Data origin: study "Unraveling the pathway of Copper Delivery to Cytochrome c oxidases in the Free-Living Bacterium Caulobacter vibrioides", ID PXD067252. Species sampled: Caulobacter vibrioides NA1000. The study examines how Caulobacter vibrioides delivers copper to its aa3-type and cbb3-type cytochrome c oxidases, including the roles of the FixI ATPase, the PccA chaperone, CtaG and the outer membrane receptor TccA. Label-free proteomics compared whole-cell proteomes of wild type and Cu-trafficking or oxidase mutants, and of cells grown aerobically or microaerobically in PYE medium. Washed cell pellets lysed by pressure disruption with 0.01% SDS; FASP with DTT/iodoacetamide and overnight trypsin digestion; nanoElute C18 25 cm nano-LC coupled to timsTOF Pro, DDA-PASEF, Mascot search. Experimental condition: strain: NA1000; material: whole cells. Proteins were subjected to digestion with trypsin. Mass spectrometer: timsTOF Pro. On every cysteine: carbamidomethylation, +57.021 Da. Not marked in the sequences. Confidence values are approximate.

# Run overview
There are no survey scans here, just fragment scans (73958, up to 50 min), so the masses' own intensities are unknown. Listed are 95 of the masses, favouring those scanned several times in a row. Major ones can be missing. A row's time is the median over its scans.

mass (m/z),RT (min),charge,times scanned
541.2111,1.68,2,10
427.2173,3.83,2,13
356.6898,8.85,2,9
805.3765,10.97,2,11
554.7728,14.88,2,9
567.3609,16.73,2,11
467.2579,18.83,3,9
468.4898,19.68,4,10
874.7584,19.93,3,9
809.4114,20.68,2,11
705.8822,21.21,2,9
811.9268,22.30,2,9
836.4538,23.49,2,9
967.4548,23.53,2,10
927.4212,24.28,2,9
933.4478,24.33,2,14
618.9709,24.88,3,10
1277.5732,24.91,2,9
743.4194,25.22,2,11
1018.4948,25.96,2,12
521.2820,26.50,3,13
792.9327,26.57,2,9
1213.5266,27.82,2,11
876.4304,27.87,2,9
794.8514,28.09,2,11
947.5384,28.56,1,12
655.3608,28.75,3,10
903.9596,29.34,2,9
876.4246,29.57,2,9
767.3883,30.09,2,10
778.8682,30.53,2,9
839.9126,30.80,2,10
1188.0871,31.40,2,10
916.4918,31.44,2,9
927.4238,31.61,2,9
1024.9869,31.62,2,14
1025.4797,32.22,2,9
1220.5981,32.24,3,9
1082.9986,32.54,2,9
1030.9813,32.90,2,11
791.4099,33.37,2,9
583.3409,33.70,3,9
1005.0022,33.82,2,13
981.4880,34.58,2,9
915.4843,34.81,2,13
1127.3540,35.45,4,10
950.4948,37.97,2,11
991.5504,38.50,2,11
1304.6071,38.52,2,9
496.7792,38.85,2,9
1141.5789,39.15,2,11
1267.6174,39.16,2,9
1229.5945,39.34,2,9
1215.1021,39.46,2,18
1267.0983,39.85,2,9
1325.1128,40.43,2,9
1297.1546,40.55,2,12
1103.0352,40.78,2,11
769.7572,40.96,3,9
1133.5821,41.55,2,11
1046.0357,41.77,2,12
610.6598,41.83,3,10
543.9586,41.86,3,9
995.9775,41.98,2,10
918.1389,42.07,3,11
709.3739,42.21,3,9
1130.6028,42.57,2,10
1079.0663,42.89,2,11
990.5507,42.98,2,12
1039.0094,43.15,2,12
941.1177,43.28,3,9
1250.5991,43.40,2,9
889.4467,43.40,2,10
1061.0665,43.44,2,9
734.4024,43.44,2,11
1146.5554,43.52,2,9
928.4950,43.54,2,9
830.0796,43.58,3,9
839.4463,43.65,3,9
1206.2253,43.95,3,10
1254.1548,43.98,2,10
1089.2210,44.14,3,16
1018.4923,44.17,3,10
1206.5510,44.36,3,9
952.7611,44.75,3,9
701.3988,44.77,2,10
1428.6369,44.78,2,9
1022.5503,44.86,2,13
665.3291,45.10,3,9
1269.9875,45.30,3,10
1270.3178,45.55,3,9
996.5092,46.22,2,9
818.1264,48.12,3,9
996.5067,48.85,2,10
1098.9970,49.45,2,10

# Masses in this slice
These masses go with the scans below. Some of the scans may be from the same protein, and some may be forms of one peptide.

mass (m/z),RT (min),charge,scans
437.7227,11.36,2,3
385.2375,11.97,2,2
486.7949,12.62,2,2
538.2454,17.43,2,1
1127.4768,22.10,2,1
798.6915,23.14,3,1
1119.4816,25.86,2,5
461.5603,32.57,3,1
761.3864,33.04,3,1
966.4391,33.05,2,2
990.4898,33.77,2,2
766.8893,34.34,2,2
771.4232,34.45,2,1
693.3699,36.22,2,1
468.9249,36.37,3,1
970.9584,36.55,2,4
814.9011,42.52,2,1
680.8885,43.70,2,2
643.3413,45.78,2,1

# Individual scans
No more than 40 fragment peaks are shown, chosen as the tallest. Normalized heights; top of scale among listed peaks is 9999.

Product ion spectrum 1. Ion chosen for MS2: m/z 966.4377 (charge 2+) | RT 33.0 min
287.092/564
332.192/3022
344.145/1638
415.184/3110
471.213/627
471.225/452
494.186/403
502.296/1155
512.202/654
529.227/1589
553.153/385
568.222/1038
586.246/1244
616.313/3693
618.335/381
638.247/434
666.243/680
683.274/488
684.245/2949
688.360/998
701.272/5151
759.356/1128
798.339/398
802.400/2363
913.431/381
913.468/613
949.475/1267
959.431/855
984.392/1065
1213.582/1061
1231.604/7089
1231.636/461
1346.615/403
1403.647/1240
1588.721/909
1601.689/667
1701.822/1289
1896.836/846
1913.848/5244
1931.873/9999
Possible identities:
1) DDLANGDPGQFNADGLGAGK, 99%
From: Vitamin B12-dependent ribonucleotide reductase (CCNA_01966, A0A0H3C970)
Peak assignments: {"332.192": "y4", "344.145": "b3", "415.184": "b4", "502.296": "y6", "512.202": "b5-NH3", "529.227": "b5", "586.246": "b6", "616.313": "y13(2+)", "683.274": "b7-H2O", "684.245": "b7-NH3", "688.360": "y8", "701.272": "b7", "759.356": "y16(2+)", "798.339": "b8", "802.400": "y9", "949.475": "y10", "1213.582": "y13-H2O", "1231.604": "y13", "1346.615": "y14", "1403.647": "y15", "1588.721": "y17", "1701.822": "y18", "1931.873": "precursor"}

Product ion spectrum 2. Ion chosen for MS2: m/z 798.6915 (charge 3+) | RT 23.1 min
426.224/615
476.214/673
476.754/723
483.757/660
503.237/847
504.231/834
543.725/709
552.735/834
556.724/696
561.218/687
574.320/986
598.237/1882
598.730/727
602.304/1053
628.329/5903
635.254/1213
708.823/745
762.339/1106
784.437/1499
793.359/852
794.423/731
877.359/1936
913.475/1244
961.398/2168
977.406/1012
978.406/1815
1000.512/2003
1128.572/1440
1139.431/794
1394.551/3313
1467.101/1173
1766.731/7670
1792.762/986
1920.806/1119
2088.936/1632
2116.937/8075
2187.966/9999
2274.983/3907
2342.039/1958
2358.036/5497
Possible identities:
1) RGGMTVCDTCGAQSERPGPVAST, 99%
From: Vitamin B12-dependent ribonucleotide reductase (CCNA_01966, A0A0H3C970)
Peak assignments: {"503.237": "b5", "561.218": "b10-NH3(2+)", "598.237": "b11(2+)", "602.304": "b6", "628.329": "y7", "708.823": "y14(2+)", "762.339": "b7", "784.437": "y8", "877.359": "b8", "913.475": "y9", "961.398": "b9-NH3", "978.406": "b9", "1000.512": "y10", "1128.572": "y11", "1394.551": "b13", "1766.731": "b16", "1792.762": "y17", "1920.806": "b18", "2088.936": "a20", "2116.937": "b20", "2187.966": "b21", "2274.983": "b22"}

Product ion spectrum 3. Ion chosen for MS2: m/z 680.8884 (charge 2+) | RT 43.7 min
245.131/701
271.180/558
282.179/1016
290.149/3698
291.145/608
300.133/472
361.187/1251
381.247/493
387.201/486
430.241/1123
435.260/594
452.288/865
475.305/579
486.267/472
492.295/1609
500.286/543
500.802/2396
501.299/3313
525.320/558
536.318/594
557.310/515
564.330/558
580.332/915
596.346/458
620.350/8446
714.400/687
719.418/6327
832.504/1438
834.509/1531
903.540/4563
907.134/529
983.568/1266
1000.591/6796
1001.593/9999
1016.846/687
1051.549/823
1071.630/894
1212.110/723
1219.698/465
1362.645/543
Possible identities:
1) AAFAPAIVGAGFLR, 99%
From: Vitamin B12-dependent ribonucleotide reductase (CCNA_01966, A0A0H3C970)
Peak assignments: {"282.179": "internal-PAI", "290.149": "b3", "361.187": "b4", "381.247": "internal-PAIV", "387.201": "internal-AFAP", "492.295": "y4", "500.802": "y10(2+)", "536.318": "y11(2+)", "620.350": "y6", "719.418": "y7", "832.504": "y8", "903.540": "y9", "983.568": "y10-NH3", "1000.591": "y10", "1071.630": "y11"}

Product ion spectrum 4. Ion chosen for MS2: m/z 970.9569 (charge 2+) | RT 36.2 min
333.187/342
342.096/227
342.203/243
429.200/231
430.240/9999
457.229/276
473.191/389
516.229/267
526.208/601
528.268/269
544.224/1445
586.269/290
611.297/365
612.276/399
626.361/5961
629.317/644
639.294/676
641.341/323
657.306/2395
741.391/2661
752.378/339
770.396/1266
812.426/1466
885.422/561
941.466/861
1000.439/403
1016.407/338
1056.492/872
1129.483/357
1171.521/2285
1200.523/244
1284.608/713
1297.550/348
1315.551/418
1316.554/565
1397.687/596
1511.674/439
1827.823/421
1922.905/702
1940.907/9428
Possible identities:
1) LAEDDLLDDEADPVPASR, 99%
From: Vitamin B12-dependent ribonucleotide reductase (CCNA_01966, A0A0H3C970)
Peak assignments: {"333.187": "y3", "342.203": "internal-DLL", "429.200": "b4", "430.240": "y4", "457.229": "internal-DDLL", "516.229": "a5", "526.208": "b5-H2O", "544.224": "b5", "586.269": "y11(2+)", "626.361": "y6", "629.317": "a6", "639.294": "b6-H2O", "657.306": "b6", "741.391": "y7", "752.378": "b7-H2O", "770.396": "b7", "812.426": "y8", "885.422": "b8", "941.466": "y9", "1000.439": "b9", "1056.492": "y10", "1129.483": "b10", "1171.521": "y11", "1200.523": "b11", "1284.608": "y12", "1297.550": "b12-H2O", "1315.551": "b12", "1316.554": "b12 13C", "1397.687": "y13", "1511.674": "b14", "1827.823": "y17", "1940.907": "precursor"}

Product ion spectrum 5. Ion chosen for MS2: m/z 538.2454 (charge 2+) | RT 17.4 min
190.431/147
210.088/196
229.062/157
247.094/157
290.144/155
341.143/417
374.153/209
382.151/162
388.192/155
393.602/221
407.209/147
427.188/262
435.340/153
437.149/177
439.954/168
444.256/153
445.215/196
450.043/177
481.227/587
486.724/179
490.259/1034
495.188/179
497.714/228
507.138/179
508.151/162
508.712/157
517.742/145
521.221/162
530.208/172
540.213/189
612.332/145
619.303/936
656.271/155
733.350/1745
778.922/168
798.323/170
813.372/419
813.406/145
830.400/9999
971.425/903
Possible identities:
1) NMPNETVDR, 99%
From: Peptidase, M16 family (CCNA_03699, A0A0H3CC94)
Peak assignments: {"229.062": "b2-NH3", "290.144": "y2", "341.143": "internal-PNE", "481.227": "y8(2+)", "490.259": "y4", "619.303": "y5", "733.350": "y6", "813.372": "y7-NH3", "830.400": "y7"}

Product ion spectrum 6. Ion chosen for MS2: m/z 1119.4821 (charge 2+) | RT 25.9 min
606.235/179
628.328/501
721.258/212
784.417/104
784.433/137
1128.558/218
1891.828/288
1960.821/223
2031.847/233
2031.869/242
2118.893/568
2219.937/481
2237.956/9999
Relative to scan 2, the neutral mass is about 156.10 Da lighter. Recurring here: that scan's y7, y8 and y11. Shifted by that mass: scan 2's b7 to 606.235 (b6 here), b8 to 721.258 (b7 here), b20 to 1960.821 (b19 here), b21 to 2031.869 (b20 here), b22 to 2118.893 (b21 here).
Possible identities:
1) GGMTVCDTCGAQSERPGPVAST, 90%
From: Vitamin B12-dependent ribonucleotide reductase (CCNA_01966, A0A0H3C970)
Peak assignments: {"606.235": "b6", "628.328": "y7", "721.258": "b7", "784.433": "y8", "1128.558": "y11", "1891.828": "y18", "1960.821": "b19", "2031.869": "b20", "2118.893": "b21", "2237.956": "precursor"}

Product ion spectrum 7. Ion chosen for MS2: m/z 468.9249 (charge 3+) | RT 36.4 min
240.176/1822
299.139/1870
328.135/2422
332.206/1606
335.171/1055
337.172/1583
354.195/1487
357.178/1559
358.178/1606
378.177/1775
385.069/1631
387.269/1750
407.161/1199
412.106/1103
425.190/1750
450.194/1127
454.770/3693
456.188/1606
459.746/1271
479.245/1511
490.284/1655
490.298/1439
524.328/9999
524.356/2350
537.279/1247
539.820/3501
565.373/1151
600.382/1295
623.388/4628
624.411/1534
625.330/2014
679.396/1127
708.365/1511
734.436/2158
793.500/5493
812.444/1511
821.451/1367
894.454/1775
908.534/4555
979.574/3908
Possible identities:
1) YYVADGLVHIVR, 99%
From: Toxin RelE2 (relE2, Q9A5D7)
Peak assignments: {"299.139": "a2", "357.178": "internal-ADGL", "387.269": "y3", "454.770": "y8(2+)", "490.284": "y9(2+)", "524.328": "y4", "539.820": "y10(2+)", "623.388": "y5", "793.500": "y7", "908.534": "y8", "979.574": "y9"}

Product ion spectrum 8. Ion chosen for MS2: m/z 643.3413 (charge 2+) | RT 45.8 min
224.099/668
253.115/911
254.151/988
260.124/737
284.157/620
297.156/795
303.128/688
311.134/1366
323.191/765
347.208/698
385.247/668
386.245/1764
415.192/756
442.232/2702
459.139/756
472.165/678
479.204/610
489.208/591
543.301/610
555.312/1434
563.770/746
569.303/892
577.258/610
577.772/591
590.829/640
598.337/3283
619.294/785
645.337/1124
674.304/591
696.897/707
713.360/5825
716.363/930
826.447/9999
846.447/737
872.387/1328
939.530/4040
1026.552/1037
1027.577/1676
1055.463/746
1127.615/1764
Possible identities:
1) SATSILDYIFR, 99%
From: Vitamin B12-dependent ribonucleotide reductase (CCNA_01966, A0A0H3C970)
Peak assignments: {"260.124": "b3", "442.232": "b5-H2O", "555.312": "b6-H2O", "590.829": "y10-H2O(2+)", "598.337": "y4", "713.360": "y5", "826.447": "y6", "939.530": "y7", "1026.552": "y8", "1127.615": "y9"}

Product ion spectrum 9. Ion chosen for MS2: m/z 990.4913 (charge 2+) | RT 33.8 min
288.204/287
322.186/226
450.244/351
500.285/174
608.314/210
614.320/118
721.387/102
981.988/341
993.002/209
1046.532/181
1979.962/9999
Possible identities:
1) HALGAGTLGDCEALNPDLR, 90%
From: Vitamin B12-dependent ribonucleotide reductase (CCNA_01966, A0A0H3C970)
Peak assignments: {"288.204": "y2", "322.186": "b3", "450.244": "b5", "500.285": "y4", "608.314": "b7", "614.320": "y5", "721.387": "b8", "981.988": "precursor-NH3(2+)", "1979.962": "precursor"}

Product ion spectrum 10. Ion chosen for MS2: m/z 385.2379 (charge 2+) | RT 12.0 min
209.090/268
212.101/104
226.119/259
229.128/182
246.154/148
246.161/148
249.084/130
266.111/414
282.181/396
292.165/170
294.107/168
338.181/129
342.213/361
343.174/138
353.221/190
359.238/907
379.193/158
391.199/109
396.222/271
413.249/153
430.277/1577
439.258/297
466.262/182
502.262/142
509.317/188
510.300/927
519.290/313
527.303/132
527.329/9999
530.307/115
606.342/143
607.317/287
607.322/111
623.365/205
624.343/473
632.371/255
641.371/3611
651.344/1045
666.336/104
Possible identities:
1) KNPALAR, 99%
From: Vitamin B12-dependent ribonucleotide reductase (CCNA_01966, A0A0H3C970)
Peak assignments: {"212.101": "internal-NP", "226.119": "b2-NH3", "229.128": "y2-NH3", "246.154": "y2", "282.181": "internal-PAL", "342.213": "y3-NH3", "359.238": "y3", "396.222": "internal-NPAL", "413.249": "y4-NH3", "430.277": "y4", "510.300": "y5-NH3", "527.329": "y5", "624.343": "y6-NH3", "641.371": "y6"}

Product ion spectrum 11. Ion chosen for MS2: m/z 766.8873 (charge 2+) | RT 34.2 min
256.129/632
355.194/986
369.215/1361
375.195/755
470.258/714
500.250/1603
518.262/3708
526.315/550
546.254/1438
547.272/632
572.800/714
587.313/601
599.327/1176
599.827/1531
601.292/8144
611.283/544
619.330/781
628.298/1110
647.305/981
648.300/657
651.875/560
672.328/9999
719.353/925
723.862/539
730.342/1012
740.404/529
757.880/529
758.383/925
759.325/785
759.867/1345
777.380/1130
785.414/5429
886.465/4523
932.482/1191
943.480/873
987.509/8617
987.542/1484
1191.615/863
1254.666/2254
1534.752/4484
Possible identities:
1) YDGPITTLAPEAER, 90%
From: Peptidase, M16 family (CCNA_03699, A0A0H3CC94)
Peak assignments: {"369.215": "internal-GPIT", "375.195": "y3", "518.262": "a5", "546.254": "b5", "599.327": "y11(2+)", "599.827": "y11(2+) 13C", "601.292": "y5", "619.330": "y12-NH3(2+)", "647.305": "b6", "672.328": "y6", "730.342": "b7-H2O", "757.880": "precursor-H2O(2+)", "758.383": "precursor-H2O(2+) 13C", "785.414": "y7", "886.465": "y8", "987.509": "y9", "1254.666": "y12"}

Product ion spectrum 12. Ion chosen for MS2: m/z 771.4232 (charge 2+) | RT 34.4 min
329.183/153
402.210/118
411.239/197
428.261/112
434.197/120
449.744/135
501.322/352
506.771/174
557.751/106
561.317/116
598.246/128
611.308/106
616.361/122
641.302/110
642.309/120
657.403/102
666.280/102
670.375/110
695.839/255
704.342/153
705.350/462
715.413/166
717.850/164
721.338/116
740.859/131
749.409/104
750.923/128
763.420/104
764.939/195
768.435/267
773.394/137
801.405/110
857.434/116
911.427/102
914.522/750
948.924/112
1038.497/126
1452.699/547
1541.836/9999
Possible identities:
1) LNTALDQVADAVRR, 90%
From: Vitamin B12-dependent ribonucleotide reductase (CCNA_01966, A0A0H3C970)
Peak assignments: {"329.183": "b3", "501.322": "y4", "506.771": "y9-NH3(2+)", "611.308": "b6-NH3", "616.361": "y5", "670.375": "y6-NH3", "768.435": "y7-H2O", "914.522": "y8", "1541.836": "precursor"}

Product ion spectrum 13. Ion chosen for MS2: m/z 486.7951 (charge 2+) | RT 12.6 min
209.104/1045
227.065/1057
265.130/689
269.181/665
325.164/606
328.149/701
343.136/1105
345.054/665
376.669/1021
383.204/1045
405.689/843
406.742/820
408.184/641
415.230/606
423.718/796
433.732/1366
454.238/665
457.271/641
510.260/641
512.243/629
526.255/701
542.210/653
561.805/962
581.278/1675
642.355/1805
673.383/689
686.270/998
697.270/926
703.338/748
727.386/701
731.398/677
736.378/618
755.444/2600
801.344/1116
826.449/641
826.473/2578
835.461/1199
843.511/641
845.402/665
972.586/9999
Possible identities:
1) IKREDLAK, 95%
From: Peptidase, M16 family (CCNA_03699, A0A0H3CC94)
Peak assignments: {"642.355": "b5", "731.398": "y6", "755.444": "b6", "826.473": "b7", "972.586": "precursor"}

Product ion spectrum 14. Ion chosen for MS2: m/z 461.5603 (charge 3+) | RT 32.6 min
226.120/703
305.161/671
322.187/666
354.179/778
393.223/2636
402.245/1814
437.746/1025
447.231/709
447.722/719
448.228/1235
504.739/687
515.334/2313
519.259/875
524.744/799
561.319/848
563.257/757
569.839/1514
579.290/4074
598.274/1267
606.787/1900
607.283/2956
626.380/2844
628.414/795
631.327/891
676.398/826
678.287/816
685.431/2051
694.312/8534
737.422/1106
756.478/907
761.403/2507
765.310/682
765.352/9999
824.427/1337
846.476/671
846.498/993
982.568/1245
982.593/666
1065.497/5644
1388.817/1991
Possible identities:
1) GLFGDKADADAFR, 99%
From: Vitamin B12-dependent ribonucleotide reductase (CCNA_01966, A0A0H3C970)
Peak assignments: {"305.161": "y2-NH3", "322.187": "y2", "393.223": "y3", "447.231": "y8(2+)", "504.739": "y9(2+)", "524.744": "y10-NH3(2+)", "579.290": "y5", "598.274": "y11-NH3(2+)", "606.787": "y11(2+)", "694.312": "y6", "765.352": "y7", "1065.497": "y10"}

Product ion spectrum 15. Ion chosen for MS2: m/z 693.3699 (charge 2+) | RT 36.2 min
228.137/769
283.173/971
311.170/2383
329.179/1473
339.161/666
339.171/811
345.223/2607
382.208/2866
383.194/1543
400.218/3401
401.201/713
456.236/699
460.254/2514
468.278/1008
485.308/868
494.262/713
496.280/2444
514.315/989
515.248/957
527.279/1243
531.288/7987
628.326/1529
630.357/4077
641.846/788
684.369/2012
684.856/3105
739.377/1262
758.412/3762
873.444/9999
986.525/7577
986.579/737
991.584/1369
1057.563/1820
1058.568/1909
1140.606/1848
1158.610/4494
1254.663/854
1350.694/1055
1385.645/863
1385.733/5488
Compared with scan 12, this peptide measures about 156.11 Da lighter. Shared peaks include that scan's b3. Moved by the same mass: that scan's y4 to 345.223 (y3 here), y5 to 460.254 (y4 here), y8 to 758.412 (y7 here).
Possible identities:
1) LNTALDQVADAVR, 98%
From: Vitamin B12-dependent ribonucleotide reductase (CCNA_01966, A0A0H3C970)
Peak assignments: {"228.137": "b2", "311.170": "b3-H2O", "329.179": "b3", "345.223": "y3", "382.208": "b4-H2O", "383.194": "b4-NH3", "400.218": "b4", "401.201": "internal-TALD", "460.254": "y4", "496.280": "b5-NH3", "531.288": "y5", "628.326": "b6", "630.357": "y6", "684.369": "precursor-H2O(2+)", "684.856": "precursor-NH3(2+)", "758.412": "y7", "873.444": "y8", "986.525": "y9", "1057.563": "y10", "1058.568": "y10 13C", "1140.606": "y11-H2O", "1158.610": "y11", "1385.733": "precursor"}

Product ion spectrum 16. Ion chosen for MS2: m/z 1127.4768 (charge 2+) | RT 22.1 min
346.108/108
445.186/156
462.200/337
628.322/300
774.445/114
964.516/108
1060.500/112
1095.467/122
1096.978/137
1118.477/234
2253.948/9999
Possible identities:
1) GGM[+15.9949]TVCDTCGAQSERPGPVAST, 60%
From: Vitamin B12-dependent ribonucleotide reductase (CCNA_01966, A0A0H3C970), if the peptide is right
Peak assignments: {"462.200": "b5", "628.322": "y7", "1118.477": "precursor-H2O(2+)", "2253.948": "precursor"}

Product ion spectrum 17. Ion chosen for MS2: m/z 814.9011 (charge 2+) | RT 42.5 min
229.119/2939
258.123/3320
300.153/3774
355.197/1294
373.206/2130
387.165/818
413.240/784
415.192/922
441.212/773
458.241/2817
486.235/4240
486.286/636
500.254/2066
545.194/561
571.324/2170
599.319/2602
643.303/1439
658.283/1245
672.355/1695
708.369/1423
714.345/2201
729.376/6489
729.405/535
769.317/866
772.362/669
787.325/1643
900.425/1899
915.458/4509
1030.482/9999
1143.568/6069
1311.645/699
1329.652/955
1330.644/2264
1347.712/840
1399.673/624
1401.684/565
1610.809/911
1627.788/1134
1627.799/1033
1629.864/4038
Possible identities:
1) VEAWLDWGGEIEPK, 99%
From: Vitamin B12-dependent ribonucleotide reductase (CCNA_01966, A0A0H3C970)
Peak assignments: {"229.119": "b2", "258.123": "internal-AW", "300.153": "b3", "355.197": "y3-H2O", "373.206": "y3", "387.165": "internal-EAW", "458.241": "a4", "486.235": "b4", "486.286": "y4", "500.254": "internal-EAWL", "571.324": "a5", "599.319": "b5", "672.355": "y6", "714.345": "b6", "729.376": "y7", "900.425": "b7", "915.458": "y8", "1030.482": "y9", "1143.568": "y10", "1311.645": "y11-H2O", "1329.652": "y11"}

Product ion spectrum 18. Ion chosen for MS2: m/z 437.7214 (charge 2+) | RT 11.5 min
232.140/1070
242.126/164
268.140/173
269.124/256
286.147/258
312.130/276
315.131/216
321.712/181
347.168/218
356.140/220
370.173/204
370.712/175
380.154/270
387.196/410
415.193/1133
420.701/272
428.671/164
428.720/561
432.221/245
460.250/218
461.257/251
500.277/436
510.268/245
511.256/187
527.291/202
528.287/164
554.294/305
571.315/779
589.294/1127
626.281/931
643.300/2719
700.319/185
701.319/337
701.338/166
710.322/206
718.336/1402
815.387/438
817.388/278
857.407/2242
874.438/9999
Possible identities:
1) REEIDGR, 99%
From: Peptidase, M16 family (CCNA_03699, A0A0H3CC94)
Peak assignments: {"232.140": "y2", "268.140": "b2-H2O", "269.124": "b2-NH3", "286.147": "b2", "347.168": "y3", "387.196": "a3", "415.193": "b3", "428.720": "precursor-H2O(2+)", "460.250": "y4", "510.268": "b4-H2O", "511.256": "b4-NH3", "528.287": "b4", "589.294": "y5", "626.281": "b5-NH3", "643.300": "b5", "700.319": "b6", "701.319": "y6-NH3", "718.336": "y6", "874.438": "precursor"}

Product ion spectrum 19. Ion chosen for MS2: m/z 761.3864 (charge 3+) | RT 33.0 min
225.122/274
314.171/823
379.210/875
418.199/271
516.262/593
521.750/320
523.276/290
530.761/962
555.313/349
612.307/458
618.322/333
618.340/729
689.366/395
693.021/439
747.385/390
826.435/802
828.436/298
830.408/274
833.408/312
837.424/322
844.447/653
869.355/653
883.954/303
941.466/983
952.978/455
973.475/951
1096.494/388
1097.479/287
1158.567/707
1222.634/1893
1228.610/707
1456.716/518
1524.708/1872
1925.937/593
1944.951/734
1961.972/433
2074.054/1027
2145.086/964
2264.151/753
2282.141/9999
Possible identities:
1) HALGHGSLAESPAIDHAMLQAR, 99%
From: Vitamin B12-dependent ribonucleotide reductase (CCNA_01966, A0A0H3C970)
Peak assignments: {"314.171": "internal-LAE", "379.210": "b4", "516.262": "b5", "521.750": "b11-H2O(2+)", "530.761": "b11(2+)", "618.340": "y5", "689.366": "y6", "826.435": "y7", "844.447": "b9", "883.954": "y17(2+)", "941.466": "y8", "973.475": "b10", "1222.634": "y11", "1228.610": "b13", "1456.716": "b15", "2074.054": "y20", "2145.086": "y21", "2282.141": "precursor"}

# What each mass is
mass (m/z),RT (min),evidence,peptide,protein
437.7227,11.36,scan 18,REEIDGR,"Peptidase, M16 family (A0A0H3CC94)"
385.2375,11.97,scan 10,KNPALAR,Vitamin B12-dependent ribonucleotide reductase (A0A0H3C970)
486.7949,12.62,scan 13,IKREDLAK,"Peptidase, M16 family (A0A0H3CC94)"
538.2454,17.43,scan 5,NMPNETVDR,"Peptidase, M16 family (A0A0H3CC94)"
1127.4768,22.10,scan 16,GGM[+15.9949]TVCDTCGAQSERPGPVAST (uncertain),"Vitamin B12-dependent ribonucleotide reductase (A0A0H3C970), if the peptide is right"
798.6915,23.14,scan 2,RGGMTVCDTCGAQSERPGPVAST,Vitamin B12-dependent ribonucleotide reductase (A0A0H3C970)
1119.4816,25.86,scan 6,GGMTVCDTCGAQSERPGPVAST,Vitamin B12-dependent ribonucleotide reductase (A0A0H3C970)
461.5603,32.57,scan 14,GLFGDKADADAFR,Vitamin B12-dependent ribonucleotide reductase (A0A0H3C970)
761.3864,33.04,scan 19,HALGHGSLAESPAIDHAMLQAR,Vitamin B12-dependent ribonucleotide reductase (A0A0H3C970)
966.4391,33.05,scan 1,DDLANGDPGQFNADGLGAGK,Vitamin B12-dependent ribonucleotide reductase (A0A0H3C970)
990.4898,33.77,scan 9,HALGAGTLGDCEALNPDLR,Vitamin B12-dependent ribonucleotide reductase (A0A0H3C970)
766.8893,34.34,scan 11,YDGPITTLAPEAER,"Peptidase, M16 family (A0A0H3CC94)"
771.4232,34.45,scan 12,LNTALDQVADAVRR,Vitamin B12-dependent ribonucleotide reductase (A0A0H3C970)
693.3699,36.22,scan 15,LNTALDQVADAVR,Vitamin B12-dependent ribonucleotide reductase (A0A0H3C970)
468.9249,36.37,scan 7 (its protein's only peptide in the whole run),YYVADGLVHIVR,relE2 (rests on one peptide)
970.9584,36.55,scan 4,LAEDDLLDDEADPVPASR,Vitamin B12-dependent ribonucleotide reductase (A0A0H3C970)
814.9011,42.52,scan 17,VEAWLDWGGEIEPK,Vitamin B12-dependent ribonucleotide reductase (A0A0H3C970)
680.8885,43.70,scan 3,AAFAPAIVGAGFLR,Vitamin B12-dependent ribonucleotide reductase (A0A0H3C970)
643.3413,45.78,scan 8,SATSILDYIFR,Vitamin B12-dependent ribonucleotide reductase (A0A0H3C970)

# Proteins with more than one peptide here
- Scans 1, 2, 3, 4, 6, 8, 9, 10, 12, 14, 15, 17 and 19: 13 peptides of Vitamin B12-dependent ribonucleotide reductase (CCNA_01966, A0A0H3C970). These scans cover residues 39-52, 74-86, 142-155, 168-174, 468-489, 511-524, 558-576, 778-788, 798-817, 819-836 and 885-907 of its 907 residues. Scan 16 may belong here too.
- Scans 5, 11, 13 and 18: 4 peptides of Peptidase, M16 family (CCNA_03699, A0A0H3CC94). These scans cover residues 101-109, 398-404, 479-492 and 673-680 of its 948 residues.